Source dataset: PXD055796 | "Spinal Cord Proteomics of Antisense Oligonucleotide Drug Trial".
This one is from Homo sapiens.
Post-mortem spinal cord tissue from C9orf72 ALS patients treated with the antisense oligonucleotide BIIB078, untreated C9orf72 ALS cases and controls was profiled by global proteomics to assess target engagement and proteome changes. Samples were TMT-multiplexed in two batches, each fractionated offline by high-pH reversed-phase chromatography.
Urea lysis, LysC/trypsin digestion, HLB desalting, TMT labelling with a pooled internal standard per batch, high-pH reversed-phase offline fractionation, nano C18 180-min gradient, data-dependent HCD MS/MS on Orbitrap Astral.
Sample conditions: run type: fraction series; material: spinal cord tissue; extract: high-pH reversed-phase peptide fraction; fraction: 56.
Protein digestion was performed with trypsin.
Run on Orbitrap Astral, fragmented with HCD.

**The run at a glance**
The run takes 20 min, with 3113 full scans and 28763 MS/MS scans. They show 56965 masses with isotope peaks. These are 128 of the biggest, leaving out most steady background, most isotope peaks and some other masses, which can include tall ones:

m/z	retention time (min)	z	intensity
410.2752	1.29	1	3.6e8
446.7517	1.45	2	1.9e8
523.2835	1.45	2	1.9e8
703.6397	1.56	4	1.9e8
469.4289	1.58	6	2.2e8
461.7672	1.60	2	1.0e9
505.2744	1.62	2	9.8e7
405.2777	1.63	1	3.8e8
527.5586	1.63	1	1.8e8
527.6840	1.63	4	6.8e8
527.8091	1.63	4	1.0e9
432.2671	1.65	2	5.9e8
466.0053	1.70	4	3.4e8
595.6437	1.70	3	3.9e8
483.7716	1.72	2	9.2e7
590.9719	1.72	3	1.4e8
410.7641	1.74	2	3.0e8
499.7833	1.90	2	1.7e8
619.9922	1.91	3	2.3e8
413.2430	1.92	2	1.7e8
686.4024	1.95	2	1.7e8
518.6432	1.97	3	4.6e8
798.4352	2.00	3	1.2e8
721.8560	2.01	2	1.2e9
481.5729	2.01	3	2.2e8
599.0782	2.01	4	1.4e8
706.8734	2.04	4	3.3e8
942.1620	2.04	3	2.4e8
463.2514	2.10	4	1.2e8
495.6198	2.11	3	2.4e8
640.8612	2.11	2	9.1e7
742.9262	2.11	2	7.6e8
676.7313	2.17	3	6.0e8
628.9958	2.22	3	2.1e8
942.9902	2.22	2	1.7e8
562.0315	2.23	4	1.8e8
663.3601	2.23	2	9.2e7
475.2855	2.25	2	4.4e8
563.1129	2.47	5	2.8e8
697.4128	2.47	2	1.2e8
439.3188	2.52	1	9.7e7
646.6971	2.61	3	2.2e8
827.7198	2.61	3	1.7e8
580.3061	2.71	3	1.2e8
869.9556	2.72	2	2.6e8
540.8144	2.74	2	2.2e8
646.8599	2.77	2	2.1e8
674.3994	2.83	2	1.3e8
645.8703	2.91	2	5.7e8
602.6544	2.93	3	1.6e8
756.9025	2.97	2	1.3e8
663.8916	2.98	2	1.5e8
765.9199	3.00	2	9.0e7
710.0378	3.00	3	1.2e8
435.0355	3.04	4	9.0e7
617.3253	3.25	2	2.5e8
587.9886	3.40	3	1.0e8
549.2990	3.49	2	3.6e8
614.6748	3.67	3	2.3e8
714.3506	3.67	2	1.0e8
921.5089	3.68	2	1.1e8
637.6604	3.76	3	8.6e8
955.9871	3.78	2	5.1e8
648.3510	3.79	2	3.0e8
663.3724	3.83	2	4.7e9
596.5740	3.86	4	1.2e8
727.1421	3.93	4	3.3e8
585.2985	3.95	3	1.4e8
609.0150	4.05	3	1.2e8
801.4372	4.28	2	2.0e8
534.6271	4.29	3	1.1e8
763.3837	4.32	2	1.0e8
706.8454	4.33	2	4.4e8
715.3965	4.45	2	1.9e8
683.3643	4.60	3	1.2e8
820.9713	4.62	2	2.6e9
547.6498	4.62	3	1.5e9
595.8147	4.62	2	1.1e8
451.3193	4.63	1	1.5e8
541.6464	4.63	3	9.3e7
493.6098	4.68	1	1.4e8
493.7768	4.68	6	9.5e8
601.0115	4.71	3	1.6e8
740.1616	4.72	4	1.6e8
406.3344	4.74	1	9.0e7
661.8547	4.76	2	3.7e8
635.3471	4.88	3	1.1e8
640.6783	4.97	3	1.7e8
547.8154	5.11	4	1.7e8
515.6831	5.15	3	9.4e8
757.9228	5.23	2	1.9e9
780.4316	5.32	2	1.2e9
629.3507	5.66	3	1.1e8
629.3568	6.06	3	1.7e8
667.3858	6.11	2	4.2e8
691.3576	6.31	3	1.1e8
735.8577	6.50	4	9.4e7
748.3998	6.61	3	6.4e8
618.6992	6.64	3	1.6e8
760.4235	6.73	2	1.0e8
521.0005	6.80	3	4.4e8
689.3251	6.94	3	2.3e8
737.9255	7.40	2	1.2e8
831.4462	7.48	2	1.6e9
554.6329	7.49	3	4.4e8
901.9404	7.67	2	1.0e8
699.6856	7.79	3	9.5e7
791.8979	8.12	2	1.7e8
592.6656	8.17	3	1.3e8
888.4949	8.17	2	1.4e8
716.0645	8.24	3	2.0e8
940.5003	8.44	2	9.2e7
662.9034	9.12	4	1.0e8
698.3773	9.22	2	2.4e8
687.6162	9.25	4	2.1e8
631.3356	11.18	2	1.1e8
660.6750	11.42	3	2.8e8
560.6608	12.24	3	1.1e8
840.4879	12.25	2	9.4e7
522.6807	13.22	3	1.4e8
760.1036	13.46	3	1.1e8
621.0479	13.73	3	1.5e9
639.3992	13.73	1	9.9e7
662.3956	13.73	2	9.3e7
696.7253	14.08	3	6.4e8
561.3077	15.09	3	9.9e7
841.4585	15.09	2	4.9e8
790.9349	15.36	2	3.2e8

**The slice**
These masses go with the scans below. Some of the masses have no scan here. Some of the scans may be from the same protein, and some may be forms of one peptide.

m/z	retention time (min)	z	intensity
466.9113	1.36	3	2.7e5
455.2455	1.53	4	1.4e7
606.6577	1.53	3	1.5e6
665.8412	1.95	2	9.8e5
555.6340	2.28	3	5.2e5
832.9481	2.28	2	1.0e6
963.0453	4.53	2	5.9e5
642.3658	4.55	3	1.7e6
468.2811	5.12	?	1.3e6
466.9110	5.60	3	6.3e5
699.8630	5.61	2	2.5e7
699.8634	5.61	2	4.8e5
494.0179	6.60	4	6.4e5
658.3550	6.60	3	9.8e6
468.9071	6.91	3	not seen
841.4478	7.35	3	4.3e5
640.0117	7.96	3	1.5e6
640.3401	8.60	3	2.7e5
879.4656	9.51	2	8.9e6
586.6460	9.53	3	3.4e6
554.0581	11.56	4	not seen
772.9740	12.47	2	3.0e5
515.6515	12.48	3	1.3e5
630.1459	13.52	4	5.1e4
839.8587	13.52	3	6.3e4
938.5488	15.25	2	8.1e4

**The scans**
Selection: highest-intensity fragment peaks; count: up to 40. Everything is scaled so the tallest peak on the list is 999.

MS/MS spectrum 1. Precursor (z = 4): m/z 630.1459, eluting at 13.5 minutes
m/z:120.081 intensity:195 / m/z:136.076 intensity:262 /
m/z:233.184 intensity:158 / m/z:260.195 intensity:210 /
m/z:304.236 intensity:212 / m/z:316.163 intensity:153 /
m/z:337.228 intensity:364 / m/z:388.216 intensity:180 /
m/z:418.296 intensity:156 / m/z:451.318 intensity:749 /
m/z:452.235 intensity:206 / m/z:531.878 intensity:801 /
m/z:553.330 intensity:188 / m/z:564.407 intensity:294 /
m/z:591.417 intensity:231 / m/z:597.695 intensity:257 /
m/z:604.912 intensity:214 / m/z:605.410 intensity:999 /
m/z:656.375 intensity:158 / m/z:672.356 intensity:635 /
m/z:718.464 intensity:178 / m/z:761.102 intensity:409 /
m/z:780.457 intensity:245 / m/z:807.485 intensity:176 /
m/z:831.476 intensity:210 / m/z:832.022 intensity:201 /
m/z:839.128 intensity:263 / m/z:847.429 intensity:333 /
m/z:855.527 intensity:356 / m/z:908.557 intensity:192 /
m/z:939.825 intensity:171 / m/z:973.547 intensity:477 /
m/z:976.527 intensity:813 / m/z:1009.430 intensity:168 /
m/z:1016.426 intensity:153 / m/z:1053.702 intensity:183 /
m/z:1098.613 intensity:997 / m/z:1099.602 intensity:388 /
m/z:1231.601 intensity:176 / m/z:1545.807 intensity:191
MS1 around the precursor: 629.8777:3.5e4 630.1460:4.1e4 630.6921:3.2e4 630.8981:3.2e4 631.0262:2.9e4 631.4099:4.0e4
Matched peaks: 451.318 y1+, 564.407 y2+, 855.527 y4+, 418.296 b1+, 531.878 b4++, 605.410 b5++, 718.464 b7++, 832.022 b9++, 120.081 Imm-F, 136.076 Imm-Y
Likeliest peptide: [TMTpro]-LLVK[TMTpro]FPELNYQLK[TMTpro] (firm, 99%)
Source protein: Signal transducer and activator of transcription 3 (STAT3, P40763)

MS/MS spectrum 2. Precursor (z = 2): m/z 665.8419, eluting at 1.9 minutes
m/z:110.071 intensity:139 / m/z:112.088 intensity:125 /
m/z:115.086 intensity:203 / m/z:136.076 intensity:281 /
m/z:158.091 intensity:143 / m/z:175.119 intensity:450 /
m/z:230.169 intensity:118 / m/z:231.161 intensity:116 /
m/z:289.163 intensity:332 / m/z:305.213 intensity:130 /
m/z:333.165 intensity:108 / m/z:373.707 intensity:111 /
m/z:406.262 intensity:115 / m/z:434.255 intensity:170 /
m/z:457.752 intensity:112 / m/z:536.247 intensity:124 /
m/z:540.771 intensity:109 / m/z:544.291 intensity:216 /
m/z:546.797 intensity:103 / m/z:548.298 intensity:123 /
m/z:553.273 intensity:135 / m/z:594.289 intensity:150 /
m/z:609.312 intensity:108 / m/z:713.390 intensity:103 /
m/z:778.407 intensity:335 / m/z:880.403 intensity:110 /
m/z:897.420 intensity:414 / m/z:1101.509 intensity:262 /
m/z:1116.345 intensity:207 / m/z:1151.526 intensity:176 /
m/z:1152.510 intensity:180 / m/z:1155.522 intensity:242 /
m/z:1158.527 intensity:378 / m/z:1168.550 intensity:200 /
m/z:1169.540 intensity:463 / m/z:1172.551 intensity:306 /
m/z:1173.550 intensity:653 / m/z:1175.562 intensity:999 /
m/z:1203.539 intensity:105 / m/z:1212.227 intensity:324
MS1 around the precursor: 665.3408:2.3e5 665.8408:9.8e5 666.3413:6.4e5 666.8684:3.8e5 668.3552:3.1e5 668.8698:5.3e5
Matched peaks: 175.119 y1+, 289.163 y2+, 553.273 y4+, 897.420 y7+, 434.255 b1+, 594.289 b2+, 778.407 b4+, 158.091 y1-NH3+, 536.247 y4-NH3+, 880.403 y7-NH3+, 406.262 a1+, 112.088 Imm-R-NH3, 136.076 Imm-Y, 305.213 tag ion
Likeliest peptide: [TMTpro]-EC[Carbamidomethyl]AIYTNR (firm, 99%)
Source protein: Sperm-associated antigen 1 (SPAG1, Q07617)

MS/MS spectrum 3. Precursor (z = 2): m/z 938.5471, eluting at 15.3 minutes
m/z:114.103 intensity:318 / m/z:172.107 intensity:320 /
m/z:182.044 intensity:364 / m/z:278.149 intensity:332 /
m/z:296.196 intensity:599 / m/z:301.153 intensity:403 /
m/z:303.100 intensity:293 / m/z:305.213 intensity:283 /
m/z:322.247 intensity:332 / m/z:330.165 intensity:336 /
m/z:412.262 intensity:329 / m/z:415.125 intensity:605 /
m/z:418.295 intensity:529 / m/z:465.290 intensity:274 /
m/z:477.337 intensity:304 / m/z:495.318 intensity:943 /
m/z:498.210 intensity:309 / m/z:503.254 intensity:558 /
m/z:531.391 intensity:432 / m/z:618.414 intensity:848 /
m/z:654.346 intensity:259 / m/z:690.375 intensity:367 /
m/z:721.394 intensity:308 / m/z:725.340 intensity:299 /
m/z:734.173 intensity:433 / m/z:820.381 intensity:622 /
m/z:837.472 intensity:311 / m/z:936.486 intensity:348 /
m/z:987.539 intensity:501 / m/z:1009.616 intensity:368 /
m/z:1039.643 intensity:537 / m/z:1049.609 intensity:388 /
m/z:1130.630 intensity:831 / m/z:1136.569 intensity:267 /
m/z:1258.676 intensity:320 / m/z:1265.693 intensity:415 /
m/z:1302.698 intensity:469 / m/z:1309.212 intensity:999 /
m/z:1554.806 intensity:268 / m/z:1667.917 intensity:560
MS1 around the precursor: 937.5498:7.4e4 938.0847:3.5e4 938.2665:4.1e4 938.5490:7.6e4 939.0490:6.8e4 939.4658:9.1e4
Matched peaks: none
Likeliest peptide: unknown

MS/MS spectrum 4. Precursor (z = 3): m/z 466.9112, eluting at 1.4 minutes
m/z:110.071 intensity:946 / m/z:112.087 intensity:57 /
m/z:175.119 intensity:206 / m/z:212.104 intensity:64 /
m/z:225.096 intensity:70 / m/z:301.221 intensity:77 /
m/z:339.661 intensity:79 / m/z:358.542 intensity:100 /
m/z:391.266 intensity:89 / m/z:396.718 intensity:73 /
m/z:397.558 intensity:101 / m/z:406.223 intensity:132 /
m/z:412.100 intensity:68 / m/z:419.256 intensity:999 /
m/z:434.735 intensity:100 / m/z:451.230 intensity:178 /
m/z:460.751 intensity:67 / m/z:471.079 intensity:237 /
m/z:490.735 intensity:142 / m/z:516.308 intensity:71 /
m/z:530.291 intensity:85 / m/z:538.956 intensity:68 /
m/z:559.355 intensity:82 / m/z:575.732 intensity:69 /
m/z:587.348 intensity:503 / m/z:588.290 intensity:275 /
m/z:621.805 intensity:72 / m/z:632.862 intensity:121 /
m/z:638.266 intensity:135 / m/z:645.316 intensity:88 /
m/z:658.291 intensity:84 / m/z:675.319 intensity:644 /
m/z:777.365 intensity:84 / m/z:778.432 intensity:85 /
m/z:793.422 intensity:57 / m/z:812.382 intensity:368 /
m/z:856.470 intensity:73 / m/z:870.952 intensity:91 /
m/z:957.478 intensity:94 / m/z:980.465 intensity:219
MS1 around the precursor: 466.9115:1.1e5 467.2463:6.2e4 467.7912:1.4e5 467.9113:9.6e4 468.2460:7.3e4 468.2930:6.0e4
Matched peaks: 175.119 y1+, 451.230 y3+, 588.290 y4+, 675.319 y5+, 812.382 y6+, 980.465 y8+, 490.735 y8++, 419.256 b1+, 516.308 b2+, 587.348 b3+, 406.223 b5++, 658.291 y5-NH3+, 793.422 b5-H2O+, 391.266 a1+, 559.355 a3+, 225.096 HS internal, 110.071 Imm-H, 112.087 Imm-R-NH3
Likeliest peptide: [TMTpro]-NPAHSHFER (firm, 99%)
Source protein: Intermembrane lipid transfer protein VPS13D (VPS13D, Q5THJ4)

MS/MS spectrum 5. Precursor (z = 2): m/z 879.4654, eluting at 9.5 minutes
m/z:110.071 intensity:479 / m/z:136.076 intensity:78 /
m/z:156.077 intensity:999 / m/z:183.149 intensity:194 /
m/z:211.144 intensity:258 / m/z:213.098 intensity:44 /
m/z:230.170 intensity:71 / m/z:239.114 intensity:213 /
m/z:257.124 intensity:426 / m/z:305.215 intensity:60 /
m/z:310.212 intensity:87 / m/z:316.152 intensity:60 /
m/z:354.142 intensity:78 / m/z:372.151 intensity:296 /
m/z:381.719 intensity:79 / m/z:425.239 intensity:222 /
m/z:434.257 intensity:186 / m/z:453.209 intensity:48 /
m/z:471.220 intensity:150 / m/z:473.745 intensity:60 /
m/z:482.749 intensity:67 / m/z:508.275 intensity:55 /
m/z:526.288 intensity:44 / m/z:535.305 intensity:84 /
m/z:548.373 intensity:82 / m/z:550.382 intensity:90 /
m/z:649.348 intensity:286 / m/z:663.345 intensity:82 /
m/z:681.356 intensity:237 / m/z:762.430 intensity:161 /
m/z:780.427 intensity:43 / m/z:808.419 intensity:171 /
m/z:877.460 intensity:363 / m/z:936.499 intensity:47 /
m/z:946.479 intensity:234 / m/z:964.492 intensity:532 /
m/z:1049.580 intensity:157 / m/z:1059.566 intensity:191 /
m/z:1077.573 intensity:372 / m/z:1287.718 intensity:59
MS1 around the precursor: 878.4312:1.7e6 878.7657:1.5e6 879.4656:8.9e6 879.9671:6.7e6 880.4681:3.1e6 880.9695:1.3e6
Matched peaks: 156.077 y1+, 257.124 y2+, 372.151 y3+, 471.220 y4+, 681.356 y6+, 434.257 b1+, 535.305 b2+, 649.348 b3+, 762.430 b4+, 877.460 b5+, 964.492 b6+, 1077.573 b7+, 1287.718 b9+, 239.114 y2-H2O+, 354.142 y3-H2O+, 453.209 y4-H2O+, 663.345 y6-H2O+, 946.479 b6-H2O+, 1059.566 b7-H2O+, 936.499 a6+, 1049.580 a7+, 183.149 LP-CO internal, 211.144 LP internal, 310.212 PLV internal, 316.152 LDS internal, 425.239 PLVD internal, 526.288 PLVDT internal, 110.071 Imm-H, 305.215 tag ion
Likeliest peptide: [TMTpro]-ETNLDSLPLVDTH (firm, 99%)
Source protein: Vimentin (VIM, P08670)

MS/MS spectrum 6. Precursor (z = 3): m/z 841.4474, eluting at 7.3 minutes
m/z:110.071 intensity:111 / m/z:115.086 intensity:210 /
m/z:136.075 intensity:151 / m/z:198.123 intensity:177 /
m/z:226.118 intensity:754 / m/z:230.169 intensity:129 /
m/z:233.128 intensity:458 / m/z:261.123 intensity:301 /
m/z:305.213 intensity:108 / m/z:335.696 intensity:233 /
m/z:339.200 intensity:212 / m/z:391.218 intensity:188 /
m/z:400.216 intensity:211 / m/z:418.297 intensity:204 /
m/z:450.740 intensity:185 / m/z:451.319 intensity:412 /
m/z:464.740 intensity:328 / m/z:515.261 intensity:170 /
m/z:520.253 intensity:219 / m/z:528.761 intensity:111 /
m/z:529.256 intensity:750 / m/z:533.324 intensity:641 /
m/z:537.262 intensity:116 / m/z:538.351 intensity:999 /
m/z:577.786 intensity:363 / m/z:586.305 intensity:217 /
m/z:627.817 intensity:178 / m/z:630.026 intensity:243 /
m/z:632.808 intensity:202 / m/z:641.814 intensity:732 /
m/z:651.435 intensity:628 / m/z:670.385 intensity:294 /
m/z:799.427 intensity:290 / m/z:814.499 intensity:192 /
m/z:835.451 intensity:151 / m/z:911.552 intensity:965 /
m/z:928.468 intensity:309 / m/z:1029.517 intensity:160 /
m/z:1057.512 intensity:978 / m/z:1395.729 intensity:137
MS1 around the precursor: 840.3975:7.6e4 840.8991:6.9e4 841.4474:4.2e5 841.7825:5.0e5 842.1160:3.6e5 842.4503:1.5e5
Matched peaks: 451.319 y1+, 538.351 y2+, 651.435 y3+, 814.499 y4+, 911.552 y5+, 418.297 b1+, 533.324 b2+, 670.385 b3+, 335.696 b3++, 799.427 b4+, 400.216 b4++, 928.468 b5+, 464.740 b5++, 1057.512 b6+, 529.256 b6++, 577.786 b7++, 641.814 b8++, 520.253 b6-H2O++, 632.808 b8-H2O++, 1029.517 a6+, 835.451 precursor-H2O+++, 198.123 PQ-CO internal, 226.118 PQ internal, 233.128 PY-CO internal, 261.123 PY internal, 339.200 PQL internal, 110.071 Imm-H, 136.075 Imm-Y, 305.213 tag ion
Likeliest peptide: [TMTpro]-LDHEEEPQLSEPYLSK[TMTpro] (firm, 99%)
Source protein: Ganglioside-induced differentiation-associated protein 1-like 1 (GDAP1L1, Q96MZ0)

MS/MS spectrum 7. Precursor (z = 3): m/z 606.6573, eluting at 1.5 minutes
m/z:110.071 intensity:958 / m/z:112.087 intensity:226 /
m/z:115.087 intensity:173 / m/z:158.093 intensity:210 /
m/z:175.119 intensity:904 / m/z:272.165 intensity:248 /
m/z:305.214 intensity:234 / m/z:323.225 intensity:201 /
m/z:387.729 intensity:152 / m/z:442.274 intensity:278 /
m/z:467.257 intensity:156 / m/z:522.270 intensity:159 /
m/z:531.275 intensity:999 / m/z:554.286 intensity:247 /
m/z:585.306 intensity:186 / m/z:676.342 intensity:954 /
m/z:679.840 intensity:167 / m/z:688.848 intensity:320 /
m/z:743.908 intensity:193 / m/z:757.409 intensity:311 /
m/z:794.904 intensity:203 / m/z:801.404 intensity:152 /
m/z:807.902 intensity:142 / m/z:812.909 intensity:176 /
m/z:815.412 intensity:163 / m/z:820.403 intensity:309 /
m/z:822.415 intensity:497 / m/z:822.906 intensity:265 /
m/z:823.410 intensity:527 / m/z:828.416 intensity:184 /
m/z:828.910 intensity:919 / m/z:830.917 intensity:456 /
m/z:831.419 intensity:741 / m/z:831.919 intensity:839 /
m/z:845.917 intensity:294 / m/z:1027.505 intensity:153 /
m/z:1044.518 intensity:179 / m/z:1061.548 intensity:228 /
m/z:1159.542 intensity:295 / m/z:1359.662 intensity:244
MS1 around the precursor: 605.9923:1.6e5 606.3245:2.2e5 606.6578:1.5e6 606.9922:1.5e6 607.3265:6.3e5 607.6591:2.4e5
Matched peaks: 175.119 y1+, 522.270 y4+, 676.342 y6+, 467.257 y8++, 1061.548 y9+, 531.275 y9++, 688.848 y12++, 442.274 b1+, 272.165 b2++, 757.409 b4+, 822.415 b12++, 158.093 y1-NH3+, 815.412 y7-NH3+, 1044.518 y9-NH3+, 1159.542 y10-NH3+, 1359.662 y12-NH3+, 679.840 y12-H2O++, 110.071 Imm-H, 112.087 Imm-R-NH3, 305.214 tag ion
Likeliest peptide: [TMTpro]-HTVDQTRPGAFER (firm, 99%)
Source protein: Prolow-density lipoprotein receptor-related protein 1 (LRP1, Q07954)

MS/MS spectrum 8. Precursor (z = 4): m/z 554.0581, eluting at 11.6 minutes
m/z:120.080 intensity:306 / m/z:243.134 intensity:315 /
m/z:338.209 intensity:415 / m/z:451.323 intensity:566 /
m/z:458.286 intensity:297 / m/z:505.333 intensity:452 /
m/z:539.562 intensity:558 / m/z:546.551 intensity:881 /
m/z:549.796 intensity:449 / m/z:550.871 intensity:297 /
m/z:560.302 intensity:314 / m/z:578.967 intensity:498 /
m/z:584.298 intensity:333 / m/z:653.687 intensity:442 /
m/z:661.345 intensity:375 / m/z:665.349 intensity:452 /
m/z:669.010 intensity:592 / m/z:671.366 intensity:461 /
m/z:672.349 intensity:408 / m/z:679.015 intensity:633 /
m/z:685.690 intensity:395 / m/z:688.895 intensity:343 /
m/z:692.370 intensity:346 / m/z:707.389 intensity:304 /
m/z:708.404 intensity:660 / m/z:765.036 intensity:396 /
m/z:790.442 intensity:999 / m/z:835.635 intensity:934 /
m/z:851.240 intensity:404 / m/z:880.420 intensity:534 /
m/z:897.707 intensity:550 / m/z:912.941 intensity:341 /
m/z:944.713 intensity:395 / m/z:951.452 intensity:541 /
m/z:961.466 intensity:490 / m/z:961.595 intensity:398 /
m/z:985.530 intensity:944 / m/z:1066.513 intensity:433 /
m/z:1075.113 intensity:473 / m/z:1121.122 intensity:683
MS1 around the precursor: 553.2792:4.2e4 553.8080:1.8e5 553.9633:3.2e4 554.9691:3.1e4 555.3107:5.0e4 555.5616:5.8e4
Matched peaks: 451.323 y1+, 505.333 b2+, 707.389 b4+, 951.452 b6+, 549.796 precursor-NH3++++
Likeliest peptide: [TMTpro]-LSSDEDLEIIVDQ[Deamidated]K[TMTpro] (speculative, 15%); else [TMTpro]-LSSDEDLEIIVDQK[TMTpro] at M+1 (speculative, 15%); else other (fair, 70%)
Deamidation and a 13C precursor both add about 1 Da.
Source protein: PEX5-related protein (PEX5L, Q8IYB4), if the peptide is right

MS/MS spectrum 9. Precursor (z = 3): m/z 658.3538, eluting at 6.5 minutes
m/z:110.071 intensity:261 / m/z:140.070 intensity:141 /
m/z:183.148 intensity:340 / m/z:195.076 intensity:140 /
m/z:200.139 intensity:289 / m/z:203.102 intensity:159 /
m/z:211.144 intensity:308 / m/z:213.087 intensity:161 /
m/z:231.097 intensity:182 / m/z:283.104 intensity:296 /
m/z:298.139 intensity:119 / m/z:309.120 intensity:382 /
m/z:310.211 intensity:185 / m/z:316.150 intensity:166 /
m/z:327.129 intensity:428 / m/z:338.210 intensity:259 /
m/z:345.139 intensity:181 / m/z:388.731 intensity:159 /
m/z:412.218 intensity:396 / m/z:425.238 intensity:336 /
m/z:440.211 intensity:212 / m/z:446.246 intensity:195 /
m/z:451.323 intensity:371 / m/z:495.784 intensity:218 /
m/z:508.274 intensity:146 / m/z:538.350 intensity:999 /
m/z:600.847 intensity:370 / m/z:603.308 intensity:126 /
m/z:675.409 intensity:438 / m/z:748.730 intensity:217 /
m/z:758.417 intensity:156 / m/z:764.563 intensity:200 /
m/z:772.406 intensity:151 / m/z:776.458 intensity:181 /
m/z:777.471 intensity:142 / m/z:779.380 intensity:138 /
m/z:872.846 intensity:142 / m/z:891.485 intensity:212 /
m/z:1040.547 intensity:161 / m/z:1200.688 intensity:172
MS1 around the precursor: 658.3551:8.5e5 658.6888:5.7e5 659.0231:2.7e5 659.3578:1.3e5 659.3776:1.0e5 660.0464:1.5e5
Matched peaks: 451.323 y1+, 538.350 y2+, 675.409 y3+, 338.210 y3++, 776.458 y4+, 388.731 y4++, 891.485 y5+, 446.246 y5++, 495.784 y6++, 1200.688 y8+, 600.847 y8++, 758.417 y11++, 231.097 b2+, 345.139 b3+, 213.087 b2-H2O+, 327.129 b3-H2O+, 440.211 b4-H2O+, 203.102 a2+, 183.148 LP-CO internal, 211.144 LP internal, 298.139 LDS-H2O internal, 310.211 PLV internal, 316.150 LDS internal, 425.238 PLVD internal, 110.071 Imm-H
Likeliest peptide: ETNLDSLPLVDTHSK[TMTpro] (firm, 99%)
Source protein: Vimentin (VIM, P08670)

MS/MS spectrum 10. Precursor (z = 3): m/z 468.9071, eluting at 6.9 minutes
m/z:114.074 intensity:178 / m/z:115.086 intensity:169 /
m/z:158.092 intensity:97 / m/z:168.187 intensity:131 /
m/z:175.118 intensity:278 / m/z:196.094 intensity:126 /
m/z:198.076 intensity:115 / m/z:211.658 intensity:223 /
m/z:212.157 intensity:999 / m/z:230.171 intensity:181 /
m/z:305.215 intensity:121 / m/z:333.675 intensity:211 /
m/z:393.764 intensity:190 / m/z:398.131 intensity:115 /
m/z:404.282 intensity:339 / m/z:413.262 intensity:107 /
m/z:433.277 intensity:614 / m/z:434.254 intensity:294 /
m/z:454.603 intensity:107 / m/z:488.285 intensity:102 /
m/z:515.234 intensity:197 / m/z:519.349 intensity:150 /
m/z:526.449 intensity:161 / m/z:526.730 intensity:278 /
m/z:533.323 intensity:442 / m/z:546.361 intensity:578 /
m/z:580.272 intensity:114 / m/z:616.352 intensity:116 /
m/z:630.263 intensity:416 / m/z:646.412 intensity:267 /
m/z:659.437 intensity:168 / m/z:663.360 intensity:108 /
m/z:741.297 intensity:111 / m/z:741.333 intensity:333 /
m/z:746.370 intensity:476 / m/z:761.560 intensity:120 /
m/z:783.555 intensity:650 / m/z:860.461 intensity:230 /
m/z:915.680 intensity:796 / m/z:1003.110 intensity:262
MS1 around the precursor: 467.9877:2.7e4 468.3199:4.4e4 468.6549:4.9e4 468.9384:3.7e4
Matched peaks: 175.118 y1+, 515.234 y4+, 630.263 y5+, 404.282 b1+, 533.323 b2+, 646.412 b3+, 158.092 y1-NH3+, 741.297 y6-H2O+, 305.215 tag ion
Likeliest peptide: [TMTpro]-VELEDWN[Ammonia-loss]GR (fair, 70%); else other (speculative, 30%)
Source protein: Fibrinogen gamma chain (FGG, P02679), if the peptide is right

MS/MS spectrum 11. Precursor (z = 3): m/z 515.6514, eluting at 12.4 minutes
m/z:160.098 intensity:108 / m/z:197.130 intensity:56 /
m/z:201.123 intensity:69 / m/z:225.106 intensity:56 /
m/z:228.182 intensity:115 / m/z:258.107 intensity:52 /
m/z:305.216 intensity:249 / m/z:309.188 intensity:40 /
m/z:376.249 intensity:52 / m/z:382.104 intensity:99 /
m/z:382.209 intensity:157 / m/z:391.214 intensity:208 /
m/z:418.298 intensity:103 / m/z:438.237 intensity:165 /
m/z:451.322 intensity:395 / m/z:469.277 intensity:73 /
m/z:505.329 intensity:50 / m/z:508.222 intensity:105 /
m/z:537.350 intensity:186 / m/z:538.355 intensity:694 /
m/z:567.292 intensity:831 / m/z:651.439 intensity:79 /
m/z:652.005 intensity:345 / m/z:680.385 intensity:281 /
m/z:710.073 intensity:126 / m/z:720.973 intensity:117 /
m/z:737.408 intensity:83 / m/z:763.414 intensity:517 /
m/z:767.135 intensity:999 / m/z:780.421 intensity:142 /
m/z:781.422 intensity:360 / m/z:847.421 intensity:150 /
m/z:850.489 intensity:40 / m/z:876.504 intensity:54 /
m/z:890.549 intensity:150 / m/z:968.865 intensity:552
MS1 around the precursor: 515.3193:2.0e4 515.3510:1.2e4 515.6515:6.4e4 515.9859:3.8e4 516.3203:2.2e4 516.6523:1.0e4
Matched peaks: 451.322 y1+, 538.355 y2+, 651.439 y3+, 567.292 b2+, 680.385 b3+, 781.422 b4+, 763.414 b4-H2O+, 876.504 b5-H2O+, 201.123 IS internal, 305.216 tag ion
Likeliest peptide: [TMTpro]-MMLTLISK[TMTpro] (firm, 99%)
Source protein: Sperm-associated antigen 1 (SPAG1, Q07617)

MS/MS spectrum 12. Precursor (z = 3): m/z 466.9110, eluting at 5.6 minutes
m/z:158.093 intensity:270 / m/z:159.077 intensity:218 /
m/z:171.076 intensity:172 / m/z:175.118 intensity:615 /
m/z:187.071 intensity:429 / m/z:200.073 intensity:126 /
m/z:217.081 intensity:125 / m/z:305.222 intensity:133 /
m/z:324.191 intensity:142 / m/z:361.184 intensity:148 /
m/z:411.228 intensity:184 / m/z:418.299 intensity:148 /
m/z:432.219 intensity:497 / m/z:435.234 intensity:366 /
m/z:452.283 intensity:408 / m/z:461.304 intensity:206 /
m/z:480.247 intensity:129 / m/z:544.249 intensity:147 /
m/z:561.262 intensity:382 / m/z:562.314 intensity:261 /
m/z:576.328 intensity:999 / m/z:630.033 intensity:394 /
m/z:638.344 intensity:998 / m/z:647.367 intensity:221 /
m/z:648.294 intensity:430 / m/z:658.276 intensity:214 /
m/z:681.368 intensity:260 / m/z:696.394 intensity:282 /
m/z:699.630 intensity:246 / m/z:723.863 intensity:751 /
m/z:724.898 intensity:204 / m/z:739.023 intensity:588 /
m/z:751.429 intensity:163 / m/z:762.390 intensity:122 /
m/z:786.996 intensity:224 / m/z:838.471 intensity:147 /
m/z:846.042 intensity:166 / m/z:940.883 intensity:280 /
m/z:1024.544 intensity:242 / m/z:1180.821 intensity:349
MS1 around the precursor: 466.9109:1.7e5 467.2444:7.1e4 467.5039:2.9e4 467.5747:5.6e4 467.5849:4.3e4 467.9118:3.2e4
Matched peaks: 175.118 y1+, 361.184 y3+, 432.219 y4+, 561.262 y5+, 648.294 y6+, 452.283 b1+, 638.344 b3+, 751.429 b4+, 838.471 b5+, 158.093 y1-NH3+
Likeliest peptide: [TMTpro]-FADLSEAAN[Deamidated]R (firm, 98%)
Source protein: Vimentin (VIM, P08670)

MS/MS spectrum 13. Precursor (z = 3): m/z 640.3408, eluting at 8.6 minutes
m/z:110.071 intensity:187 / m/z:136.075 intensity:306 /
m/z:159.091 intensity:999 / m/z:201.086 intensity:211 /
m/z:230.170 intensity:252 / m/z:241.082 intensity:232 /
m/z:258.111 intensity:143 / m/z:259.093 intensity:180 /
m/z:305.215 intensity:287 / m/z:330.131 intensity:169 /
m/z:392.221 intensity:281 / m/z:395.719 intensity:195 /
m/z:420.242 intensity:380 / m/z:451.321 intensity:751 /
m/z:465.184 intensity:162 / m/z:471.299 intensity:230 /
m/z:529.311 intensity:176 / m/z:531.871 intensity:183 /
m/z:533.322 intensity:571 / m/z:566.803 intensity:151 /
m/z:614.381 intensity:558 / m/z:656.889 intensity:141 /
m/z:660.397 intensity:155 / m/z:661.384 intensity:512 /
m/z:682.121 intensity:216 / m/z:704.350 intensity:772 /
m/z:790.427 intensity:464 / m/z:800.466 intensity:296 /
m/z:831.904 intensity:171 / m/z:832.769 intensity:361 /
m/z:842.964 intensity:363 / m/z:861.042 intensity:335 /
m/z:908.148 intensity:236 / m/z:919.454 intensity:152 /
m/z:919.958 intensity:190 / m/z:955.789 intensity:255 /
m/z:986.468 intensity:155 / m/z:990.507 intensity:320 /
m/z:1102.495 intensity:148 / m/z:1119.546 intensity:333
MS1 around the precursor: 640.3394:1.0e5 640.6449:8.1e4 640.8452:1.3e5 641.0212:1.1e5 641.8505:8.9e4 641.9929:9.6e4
Matched peaks: 451.321 y1+, 614.381 y2+, 800.466 y3+, 420.242 b1+, 533.322 b2+, 661.384 b3+, 790.427 b4+, 990.507 b6+, 1119.546 b7+, 392.221 y3-NH3++, 201.086 EA internal, 241.082 EE-H2O internal, 258.111 QE internal, 259.093 EE internal, 330.131 EAE internal, 136.075 Imm-Y, 159.091 Imm-W, 305.215 tag ion
Likeliest peptide: [TMTpro]-N[Deamidated]LQEAEEWYK[TMTpro] (firm, 99%)
Source protein: Vimentin (VIM, P08670) (or a close relative)

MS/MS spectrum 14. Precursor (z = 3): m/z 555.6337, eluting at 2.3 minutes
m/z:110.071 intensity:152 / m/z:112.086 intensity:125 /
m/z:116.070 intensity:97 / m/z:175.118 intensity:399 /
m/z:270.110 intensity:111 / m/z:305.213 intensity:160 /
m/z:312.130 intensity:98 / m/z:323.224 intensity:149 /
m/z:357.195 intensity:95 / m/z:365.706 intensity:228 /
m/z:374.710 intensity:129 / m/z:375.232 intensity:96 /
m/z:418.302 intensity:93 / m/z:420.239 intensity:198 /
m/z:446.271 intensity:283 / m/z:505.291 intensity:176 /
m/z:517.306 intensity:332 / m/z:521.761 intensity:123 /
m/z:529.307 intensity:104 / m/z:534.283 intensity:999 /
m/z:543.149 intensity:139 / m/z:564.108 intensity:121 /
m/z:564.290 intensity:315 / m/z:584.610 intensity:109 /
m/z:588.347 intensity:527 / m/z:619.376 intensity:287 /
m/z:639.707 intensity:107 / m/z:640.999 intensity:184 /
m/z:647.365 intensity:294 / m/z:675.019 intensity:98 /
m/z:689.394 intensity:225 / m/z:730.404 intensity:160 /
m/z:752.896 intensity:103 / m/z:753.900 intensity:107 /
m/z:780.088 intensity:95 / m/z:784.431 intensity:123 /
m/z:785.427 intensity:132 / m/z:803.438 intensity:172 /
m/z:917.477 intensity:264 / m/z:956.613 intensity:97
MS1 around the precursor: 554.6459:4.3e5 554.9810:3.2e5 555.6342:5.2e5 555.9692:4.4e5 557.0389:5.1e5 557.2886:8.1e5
Matched peaks: 175.118 y1+, 375.232 y3+, 446.271 y4+, 517.306 y5+, 588.347 y6+, 689.394 y7+, 803.438 y8+, 917.477 y9+, 420.239 b1+, 534.283 b2+, 647.365 b3+, 785.427 y8-H2O+, 730.404 b4-H2O+, 619.376 a3+, 112.086 Imm-R-NH3, 305.213 tag ion
Likeliest peptide: [TMTpro]-DNITNNTAAATVR (firm, 99%)
Source protein: Protein MON2 homolog (MON2, Q7Z3U7)

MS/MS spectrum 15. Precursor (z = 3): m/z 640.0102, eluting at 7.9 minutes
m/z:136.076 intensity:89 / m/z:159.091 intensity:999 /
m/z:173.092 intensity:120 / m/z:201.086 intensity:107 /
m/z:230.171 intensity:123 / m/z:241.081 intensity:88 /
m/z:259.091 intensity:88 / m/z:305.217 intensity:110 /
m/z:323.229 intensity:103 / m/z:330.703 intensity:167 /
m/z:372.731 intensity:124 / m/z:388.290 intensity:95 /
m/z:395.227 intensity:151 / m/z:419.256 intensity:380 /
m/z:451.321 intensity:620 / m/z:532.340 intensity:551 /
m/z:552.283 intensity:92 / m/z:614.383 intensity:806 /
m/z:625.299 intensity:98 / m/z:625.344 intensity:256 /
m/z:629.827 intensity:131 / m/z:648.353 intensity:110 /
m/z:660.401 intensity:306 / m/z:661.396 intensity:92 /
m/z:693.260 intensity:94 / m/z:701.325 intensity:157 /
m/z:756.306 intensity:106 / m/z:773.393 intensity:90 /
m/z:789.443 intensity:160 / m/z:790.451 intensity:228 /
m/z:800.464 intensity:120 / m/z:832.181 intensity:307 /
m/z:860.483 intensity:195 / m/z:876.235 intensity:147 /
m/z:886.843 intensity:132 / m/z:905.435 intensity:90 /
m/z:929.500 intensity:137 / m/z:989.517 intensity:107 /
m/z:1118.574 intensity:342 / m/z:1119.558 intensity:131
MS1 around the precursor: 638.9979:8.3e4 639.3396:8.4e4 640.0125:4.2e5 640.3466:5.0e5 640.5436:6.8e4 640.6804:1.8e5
Against scan 13, the neutral mass is about 0.99 Da lighter. Shared peaks include scan 13's y1+, y2+ and y3+. Moved by the same mass: scan 13's b1+ to 419.256, b2+ to 532.340, b3+ to 660.401, b4+ to 789.443, b6+ to 989.517.
Matched peaks: 451.321 y1+, 614.383 y2+, 800.464 y3+, 929.500 y4+, 629.827 y7++, 419.256 b1+, 532.340 b2+, 660.401 b3+, 789.443 b4+, 860.483 b5+, 989.517 b6+, 1118.574 b7+, 173.092 EA-CO internal, 201.086 EA internal, 241.081 EE-H2O internal, 259.091 EE internal, 136.076 Imm-Y, 159.091 Imm-W, 305.217 tag ion
Likeliest peptide: [TMTpro]-NLQEAEEWYK[TMTpro] (firm, 99%)
Source protein: Vimentin (VIM, P08670) (or a close relative)

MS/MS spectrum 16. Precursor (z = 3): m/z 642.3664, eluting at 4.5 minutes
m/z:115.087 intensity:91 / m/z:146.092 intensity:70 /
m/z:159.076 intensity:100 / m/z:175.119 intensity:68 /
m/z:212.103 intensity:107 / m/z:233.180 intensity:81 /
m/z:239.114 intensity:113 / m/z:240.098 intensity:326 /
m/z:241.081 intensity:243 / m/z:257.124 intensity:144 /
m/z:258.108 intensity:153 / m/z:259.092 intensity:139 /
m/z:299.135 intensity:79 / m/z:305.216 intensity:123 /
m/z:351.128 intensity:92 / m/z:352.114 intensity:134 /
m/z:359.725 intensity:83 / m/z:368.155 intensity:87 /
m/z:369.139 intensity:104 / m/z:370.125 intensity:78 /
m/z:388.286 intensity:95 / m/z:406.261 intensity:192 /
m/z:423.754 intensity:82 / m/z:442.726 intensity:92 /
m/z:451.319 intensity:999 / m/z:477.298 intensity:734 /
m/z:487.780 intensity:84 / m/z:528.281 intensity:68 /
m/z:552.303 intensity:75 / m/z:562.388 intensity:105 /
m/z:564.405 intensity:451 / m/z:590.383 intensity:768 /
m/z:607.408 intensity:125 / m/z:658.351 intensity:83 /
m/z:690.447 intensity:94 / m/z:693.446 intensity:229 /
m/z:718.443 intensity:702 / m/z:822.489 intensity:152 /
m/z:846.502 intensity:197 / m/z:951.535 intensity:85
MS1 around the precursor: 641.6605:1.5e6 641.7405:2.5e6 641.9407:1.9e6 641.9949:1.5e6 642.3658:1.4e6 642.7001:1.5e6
Matched peaks: 451.319 y1+, 564.405 y2+, 693.446 y3+, 822.489 y4+, 951.535 y5+, 406.261 b1+, 477.298 b2+, 590.383 b3+, 718.443 b4+, 846.502 b5+, 562.388 a3+, 690.447 a4+, 240.098 QE-H2O internal, 241.081 EE-H2O internal, 257.124 QQ internal, 258.108 QE internal, 259.092 EE internal, 305.216 tag ion
Likeliest peptide: [TMTpro]-TALQQQEEEIK[TMTpro] (firm, 99%)
Source protein: KN motif and ankyrin repeat domain-containing protein 4 (KANK4, Q5T7N3)

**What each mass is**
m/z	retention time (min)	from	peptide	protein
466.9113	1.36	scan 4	[TMTpro]-NPAHSHFER	VPS13D
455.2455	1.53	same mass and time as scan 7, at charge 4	[TMTpro]-HTVDQTRPGAFER	LRP1
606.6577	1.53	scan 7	[TMTpro]-HTVDQTRPGAFER	LRP1
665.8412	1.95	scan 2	[TMTpro]-EC[Carbamidomethyl]AIYTNR	SPAG1
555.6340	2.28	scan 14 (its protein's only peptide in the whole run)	[TMTpro]-DNITNNTAAATVR	MON2 (rests on one peptide)
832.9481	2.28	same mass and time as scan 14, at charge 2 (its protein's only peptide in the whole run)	[TMTpro]-DNITNNTAAATVR	MON2 (rests on one peptide)
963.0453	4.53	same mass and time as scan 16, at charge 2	[TMTpro]-TALQQQEEEIK[TMTpro]	KANK4
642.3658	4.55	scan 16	[TMTpro]-TALQQQEEEIK[TMTpro]	KANK4
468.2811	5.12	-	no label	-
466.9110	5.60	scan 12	[TMTpro]-FADLSEAAN[Deamidated]R	VIM
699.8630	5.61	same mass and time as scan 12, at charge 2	[TMTpro]-FADLSEAAN[Deamidated]R	VIM
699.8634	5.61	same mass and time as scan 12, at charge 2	[TMTpro]-FADLSEAAN[Deamidated]R	VIM
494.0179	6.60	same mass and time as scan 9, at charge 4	ETNLDSLPLVDTHSK[TMTpro]	VIM
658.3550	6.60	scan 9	ETNLDSLPLVDTHSK[TMTpro]	VIM
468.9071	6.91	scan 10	[TMTpro]-VELEDWN[Ammonia-loss]GR (uncertain)	FGG, if the peptide is right
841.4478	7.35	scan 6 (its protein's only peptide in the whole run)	[TMTpro]-LDHEEEPQLSEPYLSK[TMTpro]	GDAP1L1 (rests on one peptide)
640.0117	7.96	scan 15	[TMTpro]-NLQEAEEWYK[TMTpro]	VIM (or a close relative)
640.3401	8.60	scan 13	[TMTpro]-N[Deamidated]LQEAEEWYK[TMTpro]	VIM (or a close relative)
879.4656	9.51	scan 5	[TMTpro]-ETNLDSLPLVDTH	VIM
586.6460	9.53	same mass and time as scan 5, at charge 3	[TMTpro]-ETNLDSLPLVDTH	VIM
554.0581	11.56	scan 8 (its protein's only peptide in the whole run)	[TMTpro]-LSSDEDLEIIVDQ[Deamidated]K[TMTpro] (only a guess)	PEX5L, if the peptide is right (rests on one peptide)
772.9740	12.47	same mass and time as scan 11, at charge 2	[TMTpro]-MMLTLISK[TMTpro]	SPAG1
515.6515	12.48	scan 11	[TMTpro]-MMLTLISK[TMTpro]	SPAG1
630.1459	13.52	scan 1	[TMTpro]-LLVK[TMTpro]FPELNYQLK[TMTpro]	STAT3
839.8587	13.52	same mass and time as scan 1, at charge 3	[TMTpro]-LLVK[TMTpro]FPELNYQLK[TMTpro]	STAT3
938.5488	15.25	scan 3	no label	-

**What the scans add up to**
- Scans 2 and 11: 2 peptides of Sperm-associated antigen 1 (SPAG1, Q07617). These scans cover residues 656-663 and 884-891 of its 926 residues.
- Scans 5, 9, 12, 13 and 15: 4 peptides of Vimentin (VIM, P08670). These scans cover residues 283-292, 295-304 and 425-439 of its 466 residues. 1 of the peptides could also come from a close relative.